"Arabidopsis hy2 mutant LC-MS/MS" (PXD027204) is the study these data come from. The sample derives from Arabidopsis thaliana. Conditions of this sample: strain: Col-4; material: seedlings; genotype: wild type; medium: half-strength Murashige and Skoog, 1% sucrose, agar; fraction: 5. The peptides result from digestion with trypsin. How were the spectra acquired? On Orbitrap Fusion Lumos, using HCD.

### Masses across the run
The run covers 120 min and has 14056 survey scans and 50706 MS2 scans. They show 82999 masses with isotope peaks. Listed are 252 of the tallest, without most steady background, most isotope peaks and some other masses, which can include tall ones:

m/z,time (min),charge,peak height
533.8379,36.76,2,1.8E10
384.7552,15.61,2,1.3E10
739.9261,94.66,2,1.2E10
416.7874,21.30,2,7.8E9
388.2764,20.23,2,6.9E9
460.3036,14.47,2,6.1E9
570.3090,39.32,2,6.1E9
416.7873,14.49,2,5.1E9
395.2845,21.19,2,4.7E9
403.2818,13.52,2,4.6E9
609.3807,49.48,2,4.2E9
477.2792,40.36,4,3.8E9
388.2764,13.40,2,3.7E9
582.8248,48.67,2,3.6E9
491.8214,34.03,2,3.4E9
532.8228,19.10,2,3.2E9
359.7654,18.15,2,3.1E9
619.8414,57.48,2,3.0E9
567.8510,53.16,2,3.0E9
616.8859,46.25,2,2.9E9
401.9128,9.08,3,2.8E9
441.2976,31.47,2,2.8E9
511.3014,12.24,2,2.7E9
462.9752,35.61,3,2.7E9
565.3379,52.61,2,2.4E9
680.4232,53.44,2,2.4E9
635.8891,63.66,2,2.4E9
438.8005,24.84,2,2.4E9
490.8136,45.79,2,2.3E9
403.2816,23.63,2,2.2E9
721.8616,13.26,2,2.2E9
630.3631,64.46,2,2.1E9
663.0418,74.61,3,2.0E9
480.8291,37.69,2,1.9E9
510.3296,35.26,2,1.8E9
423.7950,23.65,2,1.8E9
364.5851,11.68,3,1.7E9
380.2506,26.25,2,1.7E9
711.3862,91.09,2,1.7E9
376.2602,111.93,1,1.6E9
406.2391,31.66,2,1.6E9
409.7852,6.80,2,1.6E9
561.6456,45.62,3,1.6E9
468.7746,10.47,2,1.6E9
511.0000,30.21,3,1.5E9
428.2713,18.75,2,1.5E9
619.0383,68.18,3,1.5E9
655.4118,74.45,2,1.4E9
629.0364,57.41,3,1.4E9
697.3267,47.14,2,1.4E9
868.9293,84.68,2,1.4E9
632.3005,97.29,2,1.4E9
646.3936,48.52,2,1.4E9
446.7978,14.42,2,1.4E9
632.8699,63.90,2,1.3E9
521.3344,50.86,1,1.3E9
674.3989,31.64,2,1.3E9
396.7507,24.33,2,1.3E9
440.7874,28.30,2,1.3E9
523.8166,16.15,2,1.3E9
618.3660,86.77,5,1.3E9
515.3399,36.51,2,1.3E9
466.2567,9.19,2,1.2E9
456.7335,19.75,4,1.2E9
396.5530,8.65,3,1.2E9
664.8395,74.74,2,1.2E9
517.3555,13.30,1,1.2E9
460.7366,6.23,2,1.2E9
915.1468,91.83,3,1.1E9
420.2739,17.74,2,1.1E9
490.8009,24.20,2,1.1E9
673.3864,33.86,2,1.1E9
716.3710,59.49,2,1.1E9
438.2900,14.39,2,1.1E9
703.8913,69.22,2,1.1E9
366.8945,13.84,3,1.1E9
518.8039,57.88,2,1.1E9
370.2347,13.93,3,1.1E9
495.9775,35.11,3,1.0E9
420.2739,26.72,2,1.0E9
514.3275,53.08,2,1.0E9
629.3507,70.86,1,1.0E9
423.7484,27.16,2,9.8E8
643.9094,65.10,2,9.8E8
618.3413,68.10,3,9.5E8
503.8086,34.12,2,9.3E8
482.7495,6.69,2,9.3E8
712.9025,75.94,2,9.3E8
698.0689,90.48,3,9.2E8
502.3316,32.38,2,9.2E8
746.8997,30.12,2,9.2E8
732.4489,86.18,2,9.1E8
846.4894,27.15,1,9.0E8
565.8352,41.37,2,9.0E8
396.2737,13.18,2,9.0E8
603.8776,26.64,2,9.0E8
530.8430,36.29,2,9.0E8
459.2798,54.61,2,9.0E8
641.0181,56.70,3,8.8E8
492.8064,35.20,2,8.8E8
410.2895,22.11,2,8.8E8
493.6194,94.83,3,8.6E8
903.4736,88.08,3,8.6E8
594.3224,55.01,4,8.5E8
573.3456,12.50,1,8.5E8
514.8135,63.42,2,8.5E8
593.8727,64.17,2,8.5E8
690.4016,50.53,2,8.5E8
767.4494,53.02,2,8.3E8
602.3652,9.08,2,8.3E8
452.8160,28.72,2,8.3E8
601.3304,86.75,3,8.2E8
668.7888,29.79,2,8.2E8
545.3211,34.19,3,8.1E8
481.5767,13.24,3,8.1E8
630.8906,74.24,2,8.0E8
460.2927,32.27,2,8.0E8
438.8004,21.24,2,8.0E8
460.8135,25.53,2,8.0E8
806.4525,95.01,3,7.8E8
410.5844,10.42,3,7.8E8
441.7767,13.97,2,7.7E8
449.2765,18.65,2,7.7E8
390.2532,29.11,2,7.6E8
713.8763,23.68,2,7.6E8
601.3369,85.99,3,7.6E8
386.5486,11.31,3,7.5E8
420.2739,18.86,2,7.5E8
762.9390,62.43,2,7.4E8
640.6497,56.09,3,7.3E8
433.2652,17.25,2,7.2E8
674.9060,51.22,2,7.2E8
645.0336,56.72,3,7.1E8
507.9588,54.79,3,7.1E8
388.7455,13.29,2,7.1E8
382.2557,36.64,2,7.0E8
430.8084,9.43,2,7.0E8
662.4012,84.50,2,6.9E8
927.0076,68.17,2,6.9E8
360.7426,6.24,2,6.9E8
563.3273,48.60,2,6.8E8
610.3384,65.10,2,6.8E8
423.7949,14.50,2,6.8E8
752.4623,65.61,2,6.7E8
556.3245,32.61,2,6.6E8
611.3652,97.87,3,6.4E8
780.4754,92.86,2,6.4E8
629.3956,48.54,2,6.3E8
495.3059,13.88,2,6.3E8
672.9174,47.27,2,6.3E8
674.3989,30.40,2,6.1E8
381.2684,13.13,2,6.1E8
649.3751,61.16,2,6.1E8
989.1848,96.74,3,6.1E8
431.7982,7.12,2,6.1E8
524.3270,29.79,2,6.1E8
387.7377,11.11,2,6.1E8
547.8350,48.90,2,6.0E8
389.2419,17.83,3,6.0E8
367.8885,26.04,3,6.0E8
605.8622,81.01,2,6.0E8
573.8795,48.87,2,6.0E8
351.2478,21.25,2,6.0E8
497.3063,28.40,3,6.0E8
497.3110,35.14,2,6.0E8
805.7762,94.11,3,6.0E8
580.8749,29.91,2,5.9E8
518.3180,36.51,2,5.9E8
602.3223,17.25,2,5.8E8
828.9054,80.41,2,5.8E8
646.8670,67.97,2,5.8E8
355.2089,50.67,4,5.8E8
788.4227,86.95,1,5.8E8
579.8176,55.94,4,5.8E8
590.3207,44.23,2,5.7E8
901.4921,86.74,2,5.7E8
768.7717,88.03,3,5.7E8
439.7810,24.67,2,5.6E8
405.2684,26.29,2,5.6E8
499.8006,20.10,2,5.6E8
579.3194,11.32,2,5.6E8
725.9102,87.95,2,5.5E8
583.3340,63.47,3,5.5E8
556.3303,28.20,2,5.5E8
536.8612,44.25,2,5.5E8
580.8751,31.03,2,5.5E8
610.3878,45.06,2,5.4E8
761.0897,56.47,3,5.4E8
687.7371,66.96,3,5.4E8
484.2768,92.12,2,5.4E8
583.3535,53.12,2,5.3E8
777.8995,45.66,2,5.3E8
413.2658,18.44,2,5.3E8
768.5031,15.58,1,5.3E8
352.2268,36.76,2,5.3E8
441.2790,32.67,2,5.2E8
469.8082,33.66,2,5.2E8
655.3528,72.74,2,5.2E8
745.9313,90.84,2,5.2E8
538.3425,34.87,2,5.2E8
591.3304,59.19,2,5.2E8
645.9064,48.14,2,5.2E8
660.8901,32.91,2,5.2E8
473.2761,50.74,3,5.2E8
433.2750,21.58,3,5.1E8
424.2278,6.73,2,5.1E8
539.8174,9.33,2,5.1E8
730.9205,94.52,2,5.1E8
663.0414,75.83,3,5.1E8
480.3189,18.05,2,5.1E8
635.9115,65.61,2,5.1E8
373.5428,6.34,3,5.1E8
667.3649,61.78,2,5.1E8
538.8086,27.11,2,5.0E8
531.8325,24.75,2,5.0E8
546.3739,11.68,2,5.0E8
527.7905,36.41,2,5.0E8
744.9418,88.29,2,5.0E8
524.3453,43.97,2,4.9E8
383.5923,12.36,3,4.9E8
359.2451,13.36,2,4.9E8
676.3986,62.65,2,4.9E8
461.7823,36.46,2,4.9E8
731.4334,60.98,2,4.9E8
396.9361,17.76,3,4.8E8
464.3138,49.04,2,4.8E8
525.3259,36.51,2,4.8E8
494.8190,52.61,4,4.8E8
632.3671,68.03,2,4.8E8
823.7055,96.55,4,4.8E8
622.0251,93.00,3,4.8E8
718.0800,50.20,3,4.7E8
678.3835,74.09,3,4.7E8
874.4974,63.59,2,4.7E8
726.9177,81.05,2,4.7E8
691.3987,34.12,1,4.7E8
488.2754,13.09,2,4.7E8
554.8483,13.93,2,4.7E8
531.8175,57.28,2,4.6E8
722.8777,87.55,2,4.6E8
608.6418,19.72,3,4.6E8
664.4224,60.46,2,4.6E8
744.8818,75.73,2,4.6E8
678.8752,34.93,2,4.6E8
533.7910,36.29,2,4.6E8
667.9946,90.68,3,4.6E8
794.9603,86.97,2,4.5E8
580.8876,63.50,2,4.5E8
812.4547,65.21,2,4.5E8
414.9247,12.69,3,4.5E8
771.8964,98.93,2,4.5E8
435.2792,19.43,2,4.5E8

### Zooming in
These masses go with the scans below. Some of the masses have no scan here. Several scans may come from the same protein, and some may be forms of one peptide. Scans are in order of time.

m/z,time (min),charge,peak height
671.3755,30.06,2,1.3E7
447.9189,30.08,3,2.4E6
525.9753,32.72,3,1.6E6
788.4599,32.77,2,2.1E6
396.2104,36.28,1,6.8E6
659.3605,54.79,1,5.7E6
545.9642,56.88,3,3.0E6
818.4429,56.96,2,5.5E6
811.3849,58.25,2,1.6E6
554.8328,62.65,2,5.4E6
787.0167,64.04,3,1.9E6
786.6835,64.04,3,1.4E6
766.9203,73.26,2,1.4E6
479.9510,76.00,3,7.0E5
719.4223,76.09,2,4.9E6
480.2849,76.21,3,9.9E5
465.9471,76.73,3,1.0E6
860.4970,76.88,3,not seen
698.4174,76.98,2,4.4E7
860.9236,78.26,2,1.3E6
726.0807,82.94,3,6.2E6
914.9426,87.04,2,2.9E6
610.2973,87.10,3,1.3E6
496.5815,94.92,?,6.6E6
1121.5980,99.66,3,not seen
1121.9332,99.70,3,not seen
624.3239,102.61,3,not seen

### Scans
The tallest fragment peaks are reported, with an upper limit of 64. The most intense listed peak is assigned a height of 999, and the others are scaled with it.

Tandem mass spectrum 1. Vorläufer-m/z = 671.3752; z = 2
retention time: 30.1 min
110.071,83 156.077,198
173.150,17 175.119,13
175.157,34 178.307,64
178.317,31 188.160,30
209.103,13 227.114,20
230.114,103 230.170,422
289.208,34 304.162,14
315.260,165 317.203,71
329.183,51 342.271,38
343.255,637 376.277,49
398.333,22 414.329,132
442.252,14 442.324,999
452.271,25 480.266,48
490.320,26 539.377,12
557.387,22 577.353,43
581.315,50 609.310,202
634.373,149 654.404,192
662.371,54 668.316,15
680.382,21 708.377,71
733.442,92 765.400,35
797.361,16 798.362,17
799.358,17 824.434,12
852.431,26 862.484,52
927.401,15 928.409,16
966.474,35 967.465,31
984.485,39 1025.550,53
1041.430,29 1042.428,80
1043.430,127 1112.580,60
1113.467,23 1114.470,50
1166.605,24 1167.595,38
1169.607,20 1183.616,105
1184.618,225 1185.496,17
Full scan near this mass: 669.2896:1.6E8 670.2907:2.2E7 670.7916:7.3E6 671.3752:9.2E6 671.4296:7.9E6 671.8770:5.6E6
Putative peptide: [TMT6plex]-SYEVGSNK[TMT6plex] (99%)
Protein: Oleoyl-acyl carrier protein thioesterase 1, chloroplastic (FATA, Q42561)
Interpreted peaks: 230.170 -> intact tag, 609.310 -> b3, 634.373 -> y4, 733.442 -> y5, 708.377 -> b4, 317.203 -> b1, 662.371 -> p-H2O++, 1025.550 -> y7, 862.484 -> y6, 581.315 -> a3, 376.277 -> y1, 480.266 -> b2, 577.353 -> y3, 966.474 -> b7, 765.400 -> b5, 289.208 -> a1, 490.320 -> y2, 852.431 -> b6, 452.271 -> a2, 680.382 -> a4, 824.434 -> a6

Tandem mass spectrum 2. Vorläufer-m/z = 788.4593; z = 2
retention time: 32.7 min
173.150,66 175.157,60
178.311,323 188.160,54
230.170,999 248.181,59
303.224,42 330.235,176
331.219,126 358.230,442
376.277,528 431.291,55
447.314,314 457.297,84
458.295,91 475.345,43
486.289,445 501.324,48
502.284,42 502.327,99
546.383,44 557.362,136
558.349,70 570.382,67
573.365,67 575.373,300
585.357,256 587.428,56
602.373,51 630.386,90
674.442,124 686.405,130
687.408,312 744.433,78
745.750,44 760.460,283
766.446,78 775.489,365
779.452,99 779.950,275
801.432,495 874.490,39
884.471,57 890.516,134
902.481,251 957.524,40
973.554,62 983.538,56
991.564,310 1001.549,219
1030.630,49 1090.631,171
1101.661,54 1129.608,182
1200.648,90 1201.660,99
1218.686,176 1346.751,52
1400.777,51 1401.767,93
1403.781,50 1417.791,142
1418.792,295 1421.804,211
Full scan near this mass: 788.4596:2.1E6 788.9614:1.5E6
Putative peptide: [TMT6plex]-QQVTDTVQAK[TMT6plex] (99%)
Protein: Internal alternative NAD(P)H-ubiquinone oxidoreductase A1, mitochondrial (NDA1, Q8GWA1)
Interpreted peaks: 230.170 -> intact tag, 376.277 -> y1, 801.432 -> b5, 486.289 -> b2, 358.230 -> b1, 775.489 -> y5, 447.314 -> y2, 991.564 -> y7, 575.373 -> y3, 779.950 -> p-NH3++, 585.357 -> b3, 902.481 -> b6, 1001.549 -> b7, 1129.608 -> b8, 1218.686 -> y9, 330.235 -> a1, 1090.631 -> y8, 557.362 -> a3, 890.516 -> y6, 686.405 -> b4, 674.442 -> y4, 779.452 -> p-H2O++, 1201.660 -> y9-NH3, 458.295 -> a2, 1200.648 -> b9, 558.349 -> y3-NH3, 973.554 -> y7-H2O, 884.471 -> b6-H2O, 983.538 -> b7-H2O, 874.490 -> a6

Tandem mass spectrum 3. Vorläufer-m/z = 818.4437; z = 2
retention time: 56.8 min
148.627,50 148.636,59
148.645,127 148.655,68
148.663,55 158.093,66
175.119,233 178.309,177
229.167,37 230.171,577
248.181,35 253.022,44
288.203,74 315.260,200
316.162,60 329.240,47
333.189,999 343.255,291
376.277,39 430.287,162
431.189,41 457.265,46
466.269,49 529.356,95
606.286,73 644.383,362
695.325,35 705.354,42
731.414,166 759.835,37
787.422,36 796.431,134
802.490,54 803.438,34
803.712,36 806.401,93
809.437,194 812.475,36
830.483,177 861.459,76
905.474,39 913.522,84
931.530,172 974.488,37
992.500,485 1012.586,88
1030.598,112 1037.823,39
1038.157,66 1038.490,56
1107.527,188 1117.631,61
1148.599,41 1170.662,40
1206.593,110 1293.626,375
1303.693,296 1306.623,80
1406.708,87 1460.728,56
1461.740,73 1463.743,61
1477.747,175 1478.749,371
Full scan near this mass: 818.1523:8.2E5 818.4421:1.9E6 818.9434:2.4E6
Putative peptide: [TMT6plex]-LSVDSVTVSADGTR (99%)
Protein: Protein ACCUMULATION AND REPLICATION OF CHLOROPLASTS 6, chloroplastic (ARC6, Q9FIG9)
Interpreted peaks: 333.189 -> y3, 230.171 -> intact tag, 992.500 -> y10, 1293.626 -> y13, 644.383 -> b4, 1303.693 -> b11, 343.255 -> b1, 175.119 -> y1, 315.260 -> a1, 809.437 -> p-H2O++, 1107.527 -> y11, 830.483 -> b6, 931.530 -> b7, 731.414 -> b5, 430.287 -> b2, 1030.598 -> b8, 1206.593 -> y12, 529.356 -> b3, 806.401 -> y8, 1012.586 -> b8-H2O, 913.522 -> b7-H2O, 606.286 -> y6, 158.093 -> y1-NH3, 1117.631 -> b9, 316.162 -> y3-NH3, 802.490 -> a6, 705.354 -> y7, 431.189 -> y4-NH3, 1170.662 -> b10-H2O, 905.474 -> y9, 974.488 -> y10-H2O, 812.475 -> b6-H2O

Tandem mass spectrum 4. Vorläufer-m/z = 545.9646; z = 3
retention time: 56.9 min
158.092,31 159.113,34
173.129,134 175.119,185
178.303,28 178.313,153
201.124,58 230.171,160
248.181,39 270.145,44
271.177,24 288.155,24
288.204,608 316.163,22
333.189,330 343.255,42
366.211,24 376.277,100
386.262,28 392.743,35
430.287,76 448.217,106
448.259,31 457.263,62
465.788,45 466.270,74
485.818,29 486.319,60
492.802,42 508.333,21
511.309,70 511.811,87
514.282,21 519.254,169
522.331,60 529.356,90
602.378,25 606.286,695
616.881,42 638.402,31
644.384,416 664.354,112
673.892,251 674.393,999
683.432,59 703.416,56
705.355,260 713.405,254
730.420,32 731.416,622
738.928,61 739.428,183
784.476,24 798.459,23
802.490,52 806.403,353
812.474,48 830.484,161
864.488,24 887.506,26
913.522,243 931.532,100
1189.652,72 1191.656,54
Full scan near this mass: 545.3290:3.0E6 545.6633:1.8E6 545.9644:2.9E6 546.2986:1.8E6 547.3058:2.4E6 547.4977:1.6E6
The same neutral mass as scan 3, at another charge and at about the same time. The peaks in common include scan 3's b5, b6, b7, y1, y3, y6, y7 and y8.
Putative peptide: [TMT6plex]-LSVDSVTVSADGTR (99%)
Protein: Protein ACCUMULATION AND REPLICATION OF CHLOROPLASTS 6, chloroplastic (ARC6, Q9FIG9)
Interpreted peaks: 606.286 -> y6, 731.416 -> b5, 644.384 -> b4, 806.403 -> y8, 333.189 -> y3, 705.355 -> y7, 713.405 -> b5-H2O, 913.522 -> b7-H2O, 175.119 -> y1, 519.254 -> y5, 830.484 -> b6, 230.171 -> intact tag, 173.129 -> VT-CO internal, 448.217 -> y4, 931.532 -> b7, 529.356 -> b3, 430.287 -> b2, 201.124 -> VT internal, 703.416 -> a5, 802.490 -> a6, 812.474 -> b6-H2O, 270.145 -> SVT-H2O internal, 343.255 -> b1, 158.092 -> y1-NH3, 288.155 -> SVT internal, 316.163 -> y3-NH3

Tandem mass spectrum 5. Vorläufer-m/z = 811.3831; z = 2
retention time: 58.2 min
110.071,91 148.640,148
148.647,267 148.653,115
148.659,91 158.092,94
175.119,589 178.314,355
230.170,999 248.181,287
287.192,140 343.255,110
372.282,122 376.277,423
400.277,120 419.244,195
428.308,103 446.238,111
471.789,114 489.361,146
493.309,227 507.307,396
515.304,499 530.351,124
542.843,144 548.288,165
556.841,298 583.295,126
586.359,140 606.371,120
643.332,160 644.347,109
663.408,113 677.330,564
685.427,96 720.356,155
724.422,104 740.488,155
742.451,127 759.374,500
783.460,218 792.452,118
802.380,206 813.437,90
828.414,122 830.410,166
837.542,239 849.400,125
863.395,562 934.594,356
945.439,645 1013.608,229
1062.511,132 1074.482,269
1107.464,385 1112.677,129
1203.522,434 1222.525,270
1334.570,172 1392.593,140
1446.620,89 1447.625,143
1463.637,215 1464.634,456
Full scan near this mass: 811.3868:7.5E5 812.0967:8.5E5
Putative peptide: [TMT6plex]-GLDEDADEEMLR (99%)
Protein: SUPPRESSOR OF ABI3-5 (SUA, F4JCU0)
Interpreted peaks: 230.170 -> intact tag, 945.439 -> b7, 175.119 -> y1, 677.330 -> y5, 863.395 -> y7, 759.374 -> b5, 515.304 -> b3, 1203.522 -> b9, 1107.464 -> y9, 1074.482 -> b8, 802.380 -> p-H2O++, 419.244 -> y3, 1334.570 -> b10, 830.410 -> b6, 548.288 -> y4, 287.192 -> b1, 372.282 -> a2, 400.277 -> b2, 644.347 -> b4, 158.092 -> y1-NH3

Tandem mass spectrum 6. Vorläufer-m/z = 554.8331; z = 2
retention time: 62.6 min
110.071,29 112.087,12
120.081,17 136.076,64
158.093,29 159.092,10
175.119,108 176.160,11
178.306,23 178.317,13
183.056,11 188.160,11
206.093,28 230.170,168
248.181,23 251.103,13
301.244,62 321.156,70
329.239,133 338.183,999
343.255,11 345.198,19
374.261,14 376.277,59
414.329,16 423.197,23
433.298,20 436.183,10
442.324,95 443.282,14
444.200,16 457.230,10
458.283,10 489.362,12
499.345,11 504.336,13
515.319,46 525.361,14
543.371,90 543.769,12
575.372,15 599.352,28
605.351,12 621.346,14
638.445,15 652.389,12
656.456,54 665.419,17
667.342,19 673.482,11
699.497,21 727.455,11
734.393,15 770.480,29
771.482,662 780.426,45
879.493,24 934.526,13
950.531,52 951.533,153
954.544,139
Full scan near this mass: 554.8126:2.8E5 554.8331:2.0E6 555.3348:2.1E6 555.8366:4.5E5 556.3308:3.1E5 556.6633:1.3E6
Putative peptide: [TMT6plex]-VITLDYR (99%)
Protein: Oleoyl-acyl carrier protein thioesterase 1, chloroplastic (FATA, Q42561) (or a close relative)
Interpreted peaks: 338.183 -> y2, 771.482 -> b5, 230.170 -> intact tag, 329.239 -> b1, 175.119 -> y1, 442.324 -> b2, 543.371 -> b3, 321.156 -> y2-NH3, 136.076 -> imm(Y), 301.244 -> a1, 656.456 -> b4, 780.426 -> y6, 158.093 -> y1-NH3, 667.342 -> y5, 414.329 -> a2, 638.445 -> b4-H2O, 525.361 -> b3-H2O, 112.087 -> imm(R-NH3), 436.183 -> y3-NH3

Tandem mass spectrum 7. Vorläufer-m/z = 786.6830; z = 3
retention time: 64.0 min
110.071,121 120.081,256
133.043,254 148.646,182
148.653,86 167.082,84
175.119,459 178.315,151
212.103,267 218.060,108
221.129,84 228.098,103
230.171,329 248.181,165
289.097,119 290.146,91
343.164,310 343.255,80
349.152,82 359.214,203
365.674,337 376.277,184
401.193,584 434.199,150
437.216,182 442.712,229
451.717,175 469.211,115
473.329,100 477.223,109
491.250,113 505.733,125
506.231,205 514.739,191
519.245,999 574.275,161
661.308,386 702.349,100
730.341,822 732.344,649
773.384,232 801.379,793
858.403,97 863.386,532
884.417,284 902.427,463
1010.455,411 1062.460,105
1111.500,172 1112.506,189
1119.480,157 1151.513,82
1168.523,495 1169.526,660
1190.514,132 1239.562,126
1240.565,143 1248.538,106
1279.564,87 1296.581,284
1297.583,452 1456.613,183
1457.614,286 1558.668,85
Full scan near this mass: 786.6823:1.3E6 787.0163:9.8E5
Putative peptide: [TMT6plex]-EC[Carbamidomethyl]PNATC[Carbamidomethyl]GAGTFMASHFDR (99%)
Protein: Ubiquitin-ribosomal protein eS31y fusion protein (RPS27AB, P59232) (or a close relative)
Interpreted peaks: 519.245 -> b2, 730.341 -> b4, 801.379 -> b5, 1169.526 -> y10 iso1, 732.344 -> y6, 863.386 -> y7, 1168.523 -> y10, 902.427 -> b6, 175.119 -> y1, 1297.583 -> y12 iso1, 1010.455 -> y8, 661.308 -> y5, 230.171 -> intact tag, 1457.614 -> y13 iso1, 884.417 -> b6-H2O, 1296.581 -> y12, 212.103 -> PN internal, 120.081 -> imm(F), 133.043 -> imm(C(cam)), 773.384 -> a5, 359.214 -> b1, 1112.506 -> y9 iso1, 1456.613 -> y13, 437.216 -> y3, 1111.500 -> y9, 574.275 -> y4, 1119.480 -> b8, 1240.565 -> y11 iso1, 1190.514 -> b9, 1239.562 -> y11, 505.733 -> y8++, 110.071 -> imm(H), 289.097 -> C[Carbamidomethyl]GA internal, 491.250 -> a2, 218.060 -> C[Carbamidomethyl]G internal, 1062.460 -> b7, 702.349 -> a4, 290.146 -> y2, 1279.564 -> y12-NH3

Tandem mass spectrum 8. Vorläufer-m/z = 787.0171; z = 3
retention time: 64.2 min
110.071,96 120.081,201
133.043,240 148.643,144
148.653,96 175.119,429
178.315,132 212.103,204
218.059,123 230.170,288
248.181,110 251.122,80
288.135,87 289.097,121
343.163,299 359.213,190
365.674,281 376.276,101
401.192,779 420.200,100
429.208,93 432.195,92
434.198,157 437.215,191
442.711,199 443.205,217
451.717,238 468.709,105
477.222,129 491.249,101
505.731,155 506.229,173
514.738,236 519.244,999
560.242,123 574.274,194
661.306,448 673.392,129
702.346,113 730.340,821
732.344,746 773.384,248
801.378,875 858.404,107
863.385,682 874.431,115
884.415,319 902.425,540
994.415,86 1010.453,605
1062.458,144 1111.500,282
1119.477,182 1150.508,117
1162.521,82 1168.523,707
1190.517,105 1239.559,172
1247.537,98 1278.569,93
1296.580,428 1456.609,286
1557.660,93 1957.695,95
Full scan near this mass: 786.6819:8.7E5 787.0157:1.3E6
Putative peptide: [TMT6plex]-EC[Carbamidomethyl]PNATC[Carbamidomethyl]GAGTFMASHFDR isolated at M+1 (99%)
Protein: Ubiquitin-ribosomal protein eS31y fusion protein (RPS27AB, P59232) (or a close relative)
Interpreted peaks: 519.244 -> b2, 801.378 -> b5, 730.340 -> b4, 732.344 -> y6, 1168.523 -> y10, 863.385 -> y7, 1010.453 -> y8, 902.425 -> b6, 661.306 -> y5, 175.119 -> y1, 1296.580 -> y12, 884.415 -> b6-H2O, 230.170 -> intact tag, 1456.609 -> y13, 1111.500 -> y9, 773.384 -> a5, 133.043 -> imm(C(cam)), 443.205 -> ASHF internal, 212.103 -> PN internal, 120.081 -> imm(F), 574.274 -> y4, 437.215 -> y3, 359.213 -> b1, 1119.477 -> b8, 506.229 -> y8++ iso1, 1239.559 -> y11, 505.731 -> y8++, 1062.458 -> b7, 218.059 -> C[Carbamidomethyl]G internal, 289.097 -> C[Carbamidomethyl]GA internal, 1150.508 -> y10-H2O, 874.431 -> a6, 702.346 -> a4, 1190.517 -> b9, 491.249 -> a2, 1247.537 -> b10, 110.071 -> imm(H), 1278.569 -> y12-H2O, 1557.660 -> y14, 432.195 -> y7++, 1162.521 -> a9

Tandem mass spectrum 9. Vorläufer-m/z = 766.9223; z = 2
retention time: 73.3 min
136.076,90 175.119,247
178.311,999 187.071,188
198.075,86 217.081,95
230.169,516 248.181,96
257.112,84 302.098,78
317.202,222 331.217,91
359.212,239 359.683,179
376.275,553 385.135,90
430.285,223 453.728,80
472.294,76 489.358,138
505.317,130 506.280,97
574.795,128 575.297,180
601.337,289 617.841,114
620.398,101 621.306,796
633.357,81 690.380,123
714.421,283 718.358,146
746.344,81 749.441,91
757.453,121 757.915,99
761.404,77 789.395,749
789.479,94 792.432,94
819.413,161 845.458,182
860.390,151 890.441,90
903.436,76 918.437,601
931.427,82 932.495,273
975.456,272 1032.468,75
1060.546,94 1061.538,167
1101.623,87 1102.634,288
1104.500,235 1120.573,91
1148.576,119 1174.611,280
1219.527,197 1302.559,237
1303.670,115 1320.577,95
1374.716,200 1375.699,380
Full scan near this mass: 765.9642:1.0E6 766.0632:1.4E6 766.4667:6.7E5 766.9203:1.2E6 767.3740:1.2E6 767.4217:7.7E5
Putative peptide: [TMT6plex]-ELEIMSQNALR (99%)
Protein: Monogalactosyldiacylglycerol synthase 1, chloroplastic (MGD1, O81770)
Interpreted peaks: 230.169 -> intact tag, 601.337 -> b3, 714.421 -> b4, 932.495 -> b6, 175.119 -> y1, 359.212 -> b1, 845.458 -> b5, 1061.538 -> y9, 819.413 -> y7, 757.915 -> p-H2O++, 1060.546 -> b7, 331.217 -> a1, 472.294 -> b2

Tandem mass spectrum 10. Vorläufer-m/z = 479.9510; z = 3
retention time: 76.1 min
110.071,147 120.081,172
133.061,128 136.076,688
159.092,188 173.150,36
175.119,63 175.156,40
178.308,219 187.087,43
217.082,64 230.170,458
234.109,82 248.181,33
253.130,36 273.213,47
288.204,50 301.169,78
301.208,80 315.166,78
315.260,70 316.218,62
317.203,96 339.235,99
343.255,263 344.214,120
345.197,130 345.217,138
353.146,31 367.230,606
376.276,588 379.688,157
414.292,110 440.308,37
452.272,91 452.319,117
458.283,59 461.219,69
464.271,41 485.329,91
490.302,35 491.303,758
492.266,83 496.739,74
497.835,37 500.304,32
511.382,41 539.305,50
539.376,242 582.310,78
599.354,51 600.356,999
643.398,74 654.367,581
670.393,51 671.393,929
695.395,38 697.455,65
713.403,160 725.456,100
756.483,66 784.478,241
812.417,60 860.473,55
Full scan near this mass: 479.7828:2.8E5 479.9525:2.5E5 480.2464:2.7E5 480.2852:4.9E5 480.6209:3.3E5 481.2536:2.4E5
Putative peptide: [TMT6plex]-ALADALYDK[TMT6plex] (99%)
Protein: Monogalactosyldiacylglycerol synthase 1, chloroplastic (MGD1, O81770)
Interpreted peaks: 600.356 -> b4, 671.393 -> b5, 491.303 -> y2, 136.076 -> imm(Y), 376.276 -> y1, 654.367 -> y3, 230.170 -> intact tag, 784.478 -> b6, 414.292 -> b2, 485.329 -> b3, 301.208 -> b1, 643.398 -> a5, 756.483 -> a6, 273.213 -> a1

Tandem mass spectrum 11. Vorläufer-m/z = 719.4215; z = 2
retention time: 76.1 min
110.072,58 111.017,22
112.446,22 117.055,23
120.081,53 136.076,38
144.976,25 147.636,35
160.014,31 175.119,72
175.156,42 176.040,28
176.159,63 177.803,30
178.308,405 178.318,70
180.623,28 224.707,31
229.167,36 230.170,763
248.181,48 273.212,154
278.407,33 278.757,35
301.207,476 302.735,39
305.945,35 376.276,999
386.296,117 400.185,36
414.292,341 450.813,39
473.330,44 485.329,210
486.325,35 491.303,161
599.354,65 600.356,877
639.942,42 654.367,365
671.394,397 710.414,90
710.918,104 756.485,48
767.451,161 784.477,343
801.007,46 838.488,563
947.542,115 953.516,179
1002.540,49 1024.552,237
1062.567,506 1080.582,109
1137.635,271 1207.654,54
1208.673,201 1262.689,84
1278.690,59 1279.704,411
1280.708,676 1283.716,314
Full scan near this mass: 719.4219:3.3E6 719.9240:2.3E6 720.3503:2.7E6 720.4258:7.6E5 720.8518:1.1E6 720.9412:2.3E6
Same neutral mass as scan 10, at another charge and at about the same time. Shared peaks include that scan's b2, b3, b4, b5, b6, y1, y2 and y3.
Putative peptide: [TMT6plex]-ALADALYDK[TMT6plex] (99%)
Protein: Monogalactosyldiacylglycerol synthase 1, chloroplastic (MGD1, O81770)
Interpreted peaks: 376.276 -> y1, 600.356 -> b4, 230.170 -> intact tag, 838.488 -> y5, 1062.567 -> b8, 301.207 -> b1, 671.394 -> b5, 654.367 -> y3, 784.477 -> b6, 414.292 -> b2, 1137.635 -> y8, 1024.552 -> y7, 485.329 -> b3, 953.516 -> y6, 767.451 -> y4, 491.303 -> y2, 273.212 -> a1, 386.296 -> a2, 947.542 -> b7, 710.918 -> p-H2O++ iso1, 710.414 -> p-H2O++, 756.485 -> a6, 136.076 -> imm(Y)

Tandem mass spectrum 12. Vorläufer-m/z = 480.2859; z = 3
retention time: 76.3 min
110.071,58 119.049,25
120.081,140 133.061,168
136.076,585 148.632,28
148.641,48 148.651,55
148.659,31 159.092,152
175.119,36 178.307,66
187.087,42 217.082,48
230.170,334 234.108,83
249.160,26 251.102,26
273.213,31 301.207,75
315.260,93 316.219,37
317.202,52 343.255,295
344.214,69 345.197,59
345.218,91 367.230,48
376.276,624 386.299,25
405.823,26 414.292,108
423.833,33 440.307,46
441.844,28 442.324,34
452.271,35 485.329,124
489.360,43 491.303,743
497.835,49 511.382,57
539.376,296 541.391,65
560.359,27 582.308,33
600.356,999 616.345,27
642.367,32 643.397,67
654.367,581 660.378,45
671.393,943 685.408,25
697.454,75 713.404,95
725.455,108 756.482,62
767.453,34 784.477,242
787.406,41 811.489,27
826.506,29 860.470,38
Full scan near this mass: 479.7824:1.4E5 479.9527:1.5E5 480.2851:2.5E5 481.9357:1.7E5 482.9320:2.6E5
Putative peptide: [TMT6plex]-ALADALYDK[TMT6plex] isolated at M+1 (99%)
Protein: Monogalactosyldiacylglycerol synthase 1, chloroplastic (MGD1, O81770)
Interpreted peaks: 600.356 -> b4, 671.393 -> b5, 491.303 -> y2, 376.276 -> y1, 136.076 -> imm(Y), 654.367 -> y3, 230.170 -> intact tag, 784.477 -> b6, 485.329 -> b3, 414.292 -> b2, 301.207 -> b1, 643.397 -> a5, 756.482 -> a6, 767.453 -> y4, 273.213 -> a1, 386.299 -> a2

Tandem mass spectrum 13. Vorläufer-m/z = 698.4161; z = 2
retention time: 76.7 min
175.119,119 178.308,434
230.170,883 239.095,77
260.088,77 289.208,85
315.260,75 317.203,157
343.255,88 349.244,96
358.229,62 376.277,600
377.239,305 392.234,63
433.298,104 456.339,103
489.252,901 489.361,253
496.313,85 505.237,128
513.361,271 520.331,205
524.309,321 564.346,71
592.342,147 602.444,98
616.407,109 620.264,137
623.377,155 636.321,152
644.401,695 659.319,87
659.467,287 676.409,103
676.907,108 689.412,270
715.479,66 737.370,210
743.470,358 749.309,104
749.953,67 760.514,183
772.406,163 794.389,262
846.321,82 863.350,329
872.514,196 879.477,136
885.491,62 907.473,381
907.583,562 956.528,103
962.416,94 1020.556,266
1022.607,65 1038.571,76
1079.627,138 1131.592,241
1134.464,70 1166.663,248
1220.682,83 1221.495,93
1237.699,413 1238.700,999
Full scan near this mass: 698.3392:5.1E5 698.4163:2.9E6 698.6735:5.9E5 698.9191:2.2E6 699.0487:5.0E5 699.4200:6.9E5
Putative peptide: [TMT6plex]-SGDFTGLLK[TMT6plex] (99%)
Protein: hypothetical protein (AT9943_LOCUS19906, A0A7G2FG01)
Interpreted peaks: 489.252 -> b3, 230.170 -> intact tag, 376.277 -> y1, 907.583 -> y6, 907.473 -> b7, 659.467 -> y4, 689.412 -> p-H2O++, 1020.556 -> b8, 794.389 -> b6, 489.361 -> y2, 737.370 -> b5, 760.514 -> y5, 317.203 -> b1, 636.321 -> b4, 1079.627 -> y8, 879.477 -> a7, 602.444 -> y3, 289.208 -> a1, 1022.607 -> y7
Probably co-isolated: [TMT6plex]-QGDEILAVNGMDVSGK[TMT6plex]/3 at m/z 697.71, with 433.298 -> y2, 520.331 -> y3, 659.319 -> b4, 772.406 -> b5, 885.491 -> b6, 956.528 -> b7

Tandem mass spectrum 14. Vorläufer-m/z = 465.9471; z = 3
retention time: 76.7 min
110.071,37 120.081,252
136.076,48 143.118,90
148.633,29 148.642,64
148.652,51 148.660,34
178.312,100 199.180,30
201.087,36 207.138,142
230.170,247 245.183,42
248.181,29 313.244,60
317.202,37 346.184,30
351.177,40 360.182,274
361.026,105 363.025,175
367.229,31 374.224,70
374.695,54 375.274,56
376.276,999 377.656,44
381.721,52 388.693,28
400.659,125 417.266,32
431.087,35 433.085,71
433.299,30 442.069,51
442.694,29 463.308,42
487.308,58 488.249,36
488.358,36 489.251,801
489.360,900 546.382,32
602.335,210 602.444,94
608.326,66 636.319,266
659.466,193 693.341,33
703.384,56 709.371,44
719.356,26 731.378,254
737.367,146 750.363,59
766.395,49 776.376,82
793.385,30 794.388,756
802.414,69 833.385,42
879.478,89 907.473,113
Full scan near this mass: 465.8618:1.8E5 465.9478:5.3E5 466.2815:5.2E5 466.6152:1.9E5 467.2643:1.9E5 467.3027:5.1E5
The same neutral mass as scan 13, in a different charge state and at about the same time. The peaks in common include that scan's b4, b5, b6, b7, y1, y2, y3 and y4.
Putative peptide: [TMT6plex]-SGDFTGLLK[TMT6plex] (99%)
Protein: hypothetical protein (AT9943_LOCUS19906, A0A7G2FG01)
Interpreted peaks: 376.276 -> y1, 489.360 -> y2, 489.251 -> b3, 794.388 -> b6, 636.319 -> b4, 120.081 -> imm(F), 230.170 -> intact tag, 659.466 -> y4, 737.367 -> b5, 907.473 -> b7, 602.444 -> y3, 879.478 -> a7, 776.376 -> b6-H2O, 374.224 -> b2, 608.326 -> a4, 766.395 -> a6, 709.371 -> a5, 245.183 -> y2++, 317.202 -> b1, 719.356 -> b5-H2O

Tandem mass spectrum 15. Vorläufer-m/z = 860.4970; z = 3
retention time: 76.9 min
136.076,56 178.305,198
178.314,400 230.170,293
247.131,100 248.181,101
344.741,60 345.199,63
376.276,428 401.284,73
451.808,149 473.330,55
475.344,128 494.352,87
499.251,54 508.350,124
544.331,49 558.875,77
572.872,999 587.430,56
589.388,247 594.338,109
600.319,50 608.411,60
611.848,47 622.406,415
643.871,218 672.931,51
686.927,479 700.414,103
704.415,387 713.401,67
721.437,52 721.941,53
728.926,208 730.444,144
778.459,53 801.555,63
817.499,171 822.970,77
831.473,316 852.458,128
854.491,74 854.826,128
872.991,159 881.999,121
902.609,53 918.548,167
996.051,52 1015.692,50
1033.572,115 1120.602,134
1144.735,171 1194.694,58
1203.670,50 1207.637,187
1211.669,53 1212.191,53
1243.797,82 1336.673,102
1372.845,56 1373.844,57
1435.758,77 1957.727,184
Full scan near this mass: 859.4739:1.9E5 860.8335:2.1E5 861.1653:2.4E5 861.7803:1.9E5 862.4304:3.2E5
Putative peptide: [TMT6plex]-K[TMT6plex]TITLEVESSDTIDNVK[TMT6plex] (99%)
Protein: Ubiquitin-ribosomal protein eS31y fusion protein (RPS27AB, P59232) (or a close relative)
Interpreted peaks: 572.872 -> b6++, 686.927 -> b8++, 376.276 -> y1, 622.406 -> b7++, 704.415 -> y4, 831.473 -> b11++, 230.170 -> intact tag, 589.388 -> y3, 1207.637 -> y9, 817.499 -> y5, 1144.735 -> b6, 918.548 -> y6, 872.991 -> b12-H2O++, 451.808 -> b4++, 730.444 -> b9++, 1120.602 -> y8, 854.826 -> p-NH3+++, 475.344 -> y2, 508.350 -> b5++, 881.999 -> b12++, 1033.572 -> y7, 1336.673 -> y10, 1243.797 -> b7, 1435.758 -> y11, 854.491 -> p-H2O+++, 401.284 -> b3++, 801.555 -> b3, 344.741 -> b2++, 1373.844 -> b8 iso1, 587.430 -> b1, 1372.845 -> b8, 902.609 -> b4, 721.941 -> b9-H2O++ iso1, 721.437 -> b9-H2O++, 996.051 -> b14++, 1015.692 -> b5

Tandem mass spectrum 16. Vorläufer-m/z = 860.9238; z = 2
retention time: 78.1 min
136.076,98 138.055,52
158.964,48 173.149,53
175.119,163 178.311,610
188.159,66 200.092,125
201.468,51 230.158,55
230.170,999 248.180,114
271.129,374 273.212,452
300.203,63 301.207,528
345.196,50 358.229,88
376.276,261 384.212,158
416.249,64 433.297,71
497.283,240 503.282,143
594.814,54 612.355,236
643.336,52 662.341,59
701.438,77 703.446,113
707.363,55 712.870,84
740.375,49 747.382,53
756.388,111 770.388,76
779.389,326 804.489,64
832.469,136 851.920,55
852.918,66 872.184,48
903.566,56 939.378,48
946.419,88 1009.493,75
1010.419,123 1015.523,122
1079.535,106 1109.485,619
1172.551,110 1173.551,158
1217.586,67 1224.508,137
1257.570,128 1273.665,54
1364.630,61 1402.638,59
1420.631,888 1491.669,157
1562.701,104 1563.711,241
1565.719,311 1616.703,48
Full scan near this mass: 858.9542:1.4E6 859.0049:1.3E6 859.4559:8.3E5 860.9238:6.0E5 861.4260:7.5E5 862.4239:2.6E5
Putative peptide: unassigned

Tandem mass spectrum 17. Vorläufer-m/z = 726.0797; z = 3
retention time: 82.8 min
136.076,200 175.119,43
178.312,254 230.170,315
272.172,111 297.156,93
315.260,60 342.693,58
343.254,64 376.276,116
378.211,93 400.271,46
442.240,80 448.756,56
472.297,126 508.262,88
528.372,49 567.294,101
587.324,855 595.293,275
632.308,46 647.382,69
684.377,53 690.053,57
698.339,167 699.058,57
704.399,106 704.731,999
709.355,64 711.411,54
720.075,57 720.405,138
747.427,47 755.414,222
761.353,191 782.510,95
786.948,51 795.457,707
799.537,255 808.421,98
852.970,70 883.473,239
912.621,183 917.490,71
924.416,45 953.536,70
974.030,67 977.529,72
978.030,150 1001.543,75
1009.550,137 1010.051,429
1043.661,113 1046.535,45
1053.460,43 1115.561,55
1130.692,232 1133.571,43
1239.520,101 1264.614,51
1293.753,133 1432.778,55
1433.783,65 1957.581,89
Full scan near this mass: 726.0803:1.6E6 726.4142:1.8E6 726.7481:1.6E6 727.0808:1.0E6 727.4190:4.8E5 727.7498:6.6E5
Putative peptide: [TMT6plex]-LEDPAQYSMIGLK[TMT6plex]PR (50%) / [TMT6plex]-LEDPAQYSMLGLK[TMT6plex]PR (50%)
Protein: Oleoyl-acyl carrier protein thioesterase 1, chloroplastic (FATA, Q42561) (or a close relative)
Interpreted peaks, assuming the first: 587.324 -> b3, 795.457 -> y12++, 230.170 -> intact tag, 799.537 -> y5, 883.473 -> b6, 1130.692 -> y8, 755.414 -> b5, 136.076 -> imm(Y), 912.621 -> y6, 720.405 -> p-NH3+++, 1293.753 -> y9, 472.297 -> b2, 1043.661 -> y7, 272.172 -> y2, 782.510 -> y5-NH3, 297.156 -> PAQ internal, 917.490 -> y14++, 852.970 -> y13++, 647.382 -> y9++, 343.254 -> b1, 315.260 -> a1, 720.075 -> p-H2O+++, 1115.561 -> b8-H2O, 711.411 -> y10++, 684.377 -> b4, 786.948 -> y12-NH3++, 1264.614 -> b9, 528.372 -> GLK[TMT6plex] internal, 400.271 -> y5++, 1046.535 -> b7, 1133.571 -> b8, 175.119 -> y1

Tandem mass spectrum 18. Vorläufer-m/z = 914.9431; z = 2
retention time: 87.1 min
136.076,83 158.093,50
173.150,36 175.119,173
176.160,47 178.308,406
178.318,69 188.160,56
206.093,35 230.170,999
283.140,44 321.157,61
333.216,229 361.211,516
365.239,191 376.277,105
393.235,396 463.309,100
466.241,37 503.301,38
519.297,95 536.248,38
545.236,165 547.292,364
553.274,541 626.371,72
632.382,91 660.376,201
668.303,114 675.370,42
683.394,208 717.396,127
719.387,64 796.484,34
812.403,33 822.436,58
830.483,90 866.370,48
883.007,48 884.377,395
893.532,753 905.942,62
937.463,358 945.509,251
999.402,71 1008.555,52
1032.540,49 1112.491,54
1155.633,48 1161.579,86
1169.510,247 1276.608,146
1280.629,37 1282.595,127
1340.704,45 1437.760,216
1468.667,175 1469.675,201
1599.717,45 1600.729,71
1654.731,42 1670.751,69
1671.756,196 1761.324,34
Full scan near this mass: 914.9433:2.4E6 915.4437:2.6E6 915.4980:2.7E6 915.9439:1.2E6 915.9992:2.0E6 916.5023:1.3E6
Putative peptide: [TMT6plex]-MWLGLDSEDSQYR (99%)
Protein: Protein ACCUMULATION AND REPLICATION OF CHLOROPLASTS 6, chloroplastic (ARC6, Q9FIG9)
Interpreted peaks: 230.170 -> intact tag, 553.274 -> y4, 361.211 -> b1, 884.377 -> y7, 547.292 -> b2, 945.509 -> b6, 1169.510 -> y10, 333.216 -> a1, 1469.675 -> y12 iso1, 660.376 -> b3, 1468.667 -> y12, 175.119 -> y1, 1276.608 -> b9, 1282.595 -> y11, 717.396 -> b4, 668.303 -> y5, 519.297 -> a2, 632.382 -> a3, 830.483 -> b5, 1161.579 -> b8, 136.076 -> imm(Y), 999.402 -> y8, 905.942 -> p-H2O++, 321.157 -> y2-NH3, 1112.491 -> y9, 158.093 -> y1-NH3, 1032.540 -> b7, 866.370 -> y7-H2O, 536.248 -> y4-NH3, 466.241 -> y3
Probably co-isolated: [TMT6plex]-YPGGAFDPLGYSK[TMT6plex]/2 at m/z 915.50, with 376.277 -> y1, 463.309 -> y2, 626.371 -> y3, 675.370 -> b5, 683.394 -> y4, 796.484 -> y5, 822.436 -> b6, 893.532 -> y6, 937.463 -> b7, 1008.555 -> y7, 1155.633 -> y8, 1340.704 -> y11, 1437.760 -> y12

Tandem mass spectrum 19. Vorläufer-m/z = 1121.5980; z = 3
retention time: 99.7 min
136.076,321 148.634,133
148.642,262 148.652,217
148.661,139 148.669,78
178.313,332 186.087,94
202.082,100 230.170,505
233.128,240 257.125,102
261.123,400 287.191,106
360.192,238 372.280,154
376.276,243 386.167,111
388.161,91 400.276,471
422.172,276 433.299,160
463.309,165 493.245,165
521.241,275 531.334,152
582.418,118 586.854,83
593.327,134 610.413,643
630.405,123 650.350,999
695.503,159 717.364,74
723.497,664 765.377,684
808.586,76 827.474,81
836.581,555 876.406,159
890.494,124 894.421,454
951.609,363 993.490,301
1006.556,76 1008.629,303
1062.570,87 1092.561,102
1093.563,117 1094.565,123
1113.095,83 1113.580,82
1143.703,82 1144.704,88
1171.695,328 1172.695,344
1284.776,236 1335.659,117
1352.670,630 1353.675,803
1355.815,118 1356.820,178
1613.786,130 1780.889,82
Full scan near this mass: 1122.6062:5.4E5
Putative peptide: [TMT6plex]-GLPIILNGYIAGQEAGNVPYVVEN[Deamidated]GC[Carbamidomethyl]GK[TMT6plex] isolated at M+1 (90%)
Protein: Monogalactosyldiacylglycerol synthase 1, chloroplastic (MGD1, O81770)
Interpreted peaks: 650.350 -> y4, 1353.675 -> y10 iso1, 765.377 -> y5, 723.497 -> b5, 610.413 -> b4, 1352.670 -> y10, 836.581 -> b6, 230.170 -> intact tag, 400.276 -> b2, 894.421 -> y6, 261.123 -> PY internal, 136.076 -> imm(Y), 993.490 -> y7, 376.276 -> y1, 233.128 -> PY-CO internal, 360.192 -> VPY internal, 433.299 -> y2, 876.406 -> y6-H2O, 695.503 -> a5, 372.280 -> a2, 593.327 -> y3, 1094.565 -> y8 iso2, 582.418 -> a4, 1093.563 -> y8 iso1, 386.167 -> AGQE internal, 287.191 -> b1, 1092.561 -> y8, 257.125 -> AGQ internal, 186.087 -> GQ internal, 808.586 -> a6, 717.364 -> y11-H2O++

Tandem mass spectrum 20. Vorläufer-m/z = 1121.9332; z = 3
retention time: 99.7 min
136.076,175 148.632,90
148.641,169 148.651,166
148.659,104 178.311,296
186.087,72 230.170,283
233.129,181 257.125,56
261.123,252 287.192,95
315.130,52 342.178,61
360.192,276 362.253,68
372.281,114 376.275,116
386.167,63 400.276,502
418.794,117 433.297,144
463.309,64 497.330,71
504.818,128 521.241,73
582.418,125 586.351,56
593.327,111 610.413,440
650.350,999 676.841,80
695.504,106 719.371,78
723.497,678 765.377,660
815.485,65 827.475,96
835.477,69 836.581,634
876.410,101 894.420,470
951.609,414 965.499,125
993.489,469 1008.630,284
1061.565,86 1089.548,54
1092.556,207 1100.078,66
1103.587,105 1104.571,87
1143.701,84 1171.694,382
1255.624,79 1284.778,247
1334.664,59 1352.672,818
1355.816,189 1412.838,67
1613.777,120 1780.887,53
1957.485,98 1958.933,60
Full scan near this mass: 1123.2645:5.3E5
Putative peptide: [TMT6plex]-GLPIILNGYIAGQEAGNVPYVVEN[Deamidated]GC[Carbamidomethyl]GK[TMT6plex] isolated at M+2 (55%) / [TMT6plex]-GLPIILN[Deamidated]GYIAGQEAGNVPYVVENGC[Carbamidomethyl]GK[TMT6plex] isolated at M+2 (35%)
Protein: Monogalactosyldiacylglycerol synthase 1, chloroplastic (MGD1, O81770)
Interpreted peaks, assuming the first: 650.350 -> y4, 1352.672 -> y10, 723.497 -> b5, 765.377 -> y5, 836.581 -> b6, 400.276 -> b2, 894.420 -> y6, 993.489 -> y7, 610.413 -> b4, 230.170 -> intact tag, 360.192 -> VPY internal, 261.123 -> PY internal, 1092.556 -> y8, 233.129 -> PY-CO internal, 136.076 -> imm(Y), 433.297 -> y2, 582.418 -> a4, 376.275 -> y1, 372.281 -> a2, 593.327 -> y3, 695.504 -> a5, 876.410 -> y6-H2O, 287.192 -> b1, 676.841 -> y10++, 1255.624 -> y9, 186.087 -> GQ internal, 497.330 -> b3, 386.167 -> AGQE internal, 342.178 -> AGNV internal, 1334.664 -> y10-H2O, 257.125 -> AGQ internal, 315.130 -> GQE internal

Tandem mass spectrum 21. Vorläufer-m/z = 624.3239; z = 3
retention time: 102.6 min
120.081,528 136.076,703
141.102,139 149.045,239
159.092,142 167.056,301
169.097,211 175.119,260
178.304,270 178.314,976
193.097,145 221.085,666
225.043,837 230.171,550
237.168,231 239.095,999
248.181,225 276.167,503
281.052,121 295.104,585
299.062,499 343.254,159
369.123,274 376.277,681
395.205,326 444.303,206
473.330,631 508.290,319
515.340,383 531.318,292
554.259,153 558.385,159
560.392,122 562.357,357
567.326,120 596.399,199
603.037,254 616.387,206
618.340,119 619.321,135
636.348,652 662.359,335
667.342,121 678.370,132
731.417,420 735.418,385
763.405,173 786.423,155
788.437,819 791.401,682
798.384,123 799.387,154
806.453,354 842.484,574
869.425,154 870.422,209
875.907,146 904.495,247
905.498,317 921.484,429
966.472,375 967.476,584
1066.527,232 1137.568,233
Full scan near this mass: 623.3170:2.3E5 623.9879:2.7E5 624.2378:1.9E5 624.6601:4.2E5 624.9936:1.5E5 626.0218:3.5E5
Putative peptide: [TMT6plex]-VMAMEIPAMLYDTR isolated at M+1 (99%)
Protein: Protein ACCUMULATION AND REPLICATION OF CHLOROPLASTS 6, chloroplastic (ARC6, Q9FIG9)
Interpreted peaks: 136.076 -> imm(Y), 791.401 -> b5, 967.476 -> y8 iso1, 230.171 -> intact tag, 276.167 -> y2, 966.472 -> y8, 662.359 -> b4, 531.318 -> b3, 175.119 -> y1, 870.422 -> y7 iso1, 763.405 -> a5, 799.387 -> y6 iso1, 869.425 -> y7, 554.259 -> y4, 798.384 -> y6, 667.342 -> y5

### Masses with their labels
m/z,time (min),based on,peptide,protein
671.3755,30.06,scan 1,[TMT6plex]-SYEVGSNK[TMT6plex],FATA
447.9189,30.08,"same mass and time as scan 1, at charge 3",[TMT6plex]-SYEVGSNK[TMT6plex],FATA
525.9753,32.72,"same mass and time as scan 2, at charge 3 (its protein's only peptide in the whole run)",[TMT6plex]-QQVTDTVQAK[TMT6plex],NDA1 (rests on one peptide)
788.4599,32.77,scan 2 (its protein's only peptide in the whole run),[TMT6plex]-QQVTDTVQAK[TMT6plex],NDA1 (rests on one peptide)
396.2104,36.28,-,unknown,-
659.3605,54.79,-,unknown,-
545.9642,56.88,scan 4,[TMT6plex]-LSVDSVTVSADGTR,ARC6
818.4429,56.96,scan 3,[TMT6plex]-LSVDSVTVSADGTR,ARC6
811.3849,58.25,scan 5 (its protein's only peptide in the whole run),[TMT6plex]-GLDEDADEEMLR,SUA (rests on one peptide)
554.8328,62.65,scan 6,[TMT6plex]-VITLDYR,FATA (or a close relative)
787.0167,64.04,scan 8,[TMT6plex]-EC[Carbamidomethyl]PNATC[Carbamidomethyl]GAGTFMASHFDR isolated at M+1,RPS27AB (or a close relative)
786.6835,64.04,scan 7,[TMT6plex]-EC[Carbamidomethyl]PNATC[Carbamidomethyl]GAGTFMASHFDR,RPS27AB (or a close relative)
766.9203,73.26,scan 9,[TMT6plex]-ELEIMSQNALR,MGD1
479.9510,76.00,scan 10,[TMT6plex]-ALADALYDK[TMT6plex],MGD1
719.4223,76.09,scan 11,[TMT6plex]-ALADALYDK[TMT6plex],MGD1
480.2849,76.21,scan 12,[TMT6plex]-ALADALYDK[TMT6plex] isolated at M+1,MGD1
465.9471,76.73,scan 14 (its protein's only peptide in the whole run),[TMT6plex]-SGDFTGLLK[TMT6plex],hypothetical protein (A0A7G2FG01) (rests on one peptide)
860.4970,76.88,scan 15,[TMT6plex]-K[TMT6plex]TITLEVESSDTIDNVK[TMT6plex],RPS27AB (or a close relative)
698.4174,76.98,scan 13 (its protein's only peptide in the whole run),[TMT6plex]-SGDFTGLLK[TMT6plex],hypothetical protein (A0A7G2FG01) (rests on one peptide)
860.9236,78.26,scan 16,unknown,-
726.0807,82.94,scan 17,[TMT6plex]-LEDPAQYSMIGLK[TMT6plex]PR (I or L uncertain),FATA (or a close relative)
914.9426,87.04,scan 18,[TMT6plex]-MWLGLDSEDSQYR,ARC6
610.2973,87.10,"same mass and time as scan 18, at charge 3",[TMT6plex]-MWLGLDSEDSQYR,ARC6
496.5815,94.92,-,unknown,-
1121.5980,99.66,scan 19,[TMT6plex]-GLPIILNGYIAGQEAGNVPYVVEN[Deamidated]GC[Carbamidomethyl]GK[TMT6plex] isolated at M+1,MGD1
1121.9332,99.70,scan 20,[TMT6plex]-GLPIILNGYIAGQEAGNVPYVVEN[Deamidated]GC[Carbamidomethyl]GK[TMT6plex] isolated at M+2 (uncertain),MGD1
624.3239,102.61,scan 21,[TMT6plex]-VMAMEIPAMLYDTR isolated at M+1,ARC6

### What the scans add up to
- Scans 1, 6 and 17: 3 peptides of Oleoyl-acyl carrier protein thioesterase 1, chloroplastic (FATA, Q42561). These scans cover residues 92-99, 243-257 and 292-298 of its 362 residues. 2 of the peptides could also come from a close relative.
- Scans 3, 4, 18 and 21: 3 peptides of Protein ACCUMULATION AND REPLICATION OF CHLOROPLASTS 6, chloroplastic (ARC6, Q9FIG9). These scans cover residues 384-397, 423-435 and 736-749 of its 801 residues.
- Scans 7, 8 and 15: 2 peptides of Ubiquitin-ribosomal protein eS31y fusion protein (RPS27AB, P59232). These scans cover residues 11-27 and 120-138 of its 157 residues. Each could also come from a close relative.
- Scans 9, 10, 11, 12, 19 and 20: 3 peptides of Monogalactosyldiacylglycerol synthase 1, chloroplastic (MGD1, O81770). These scans cover residues 368-376, 443-470 and 492-502 of its 533 residues.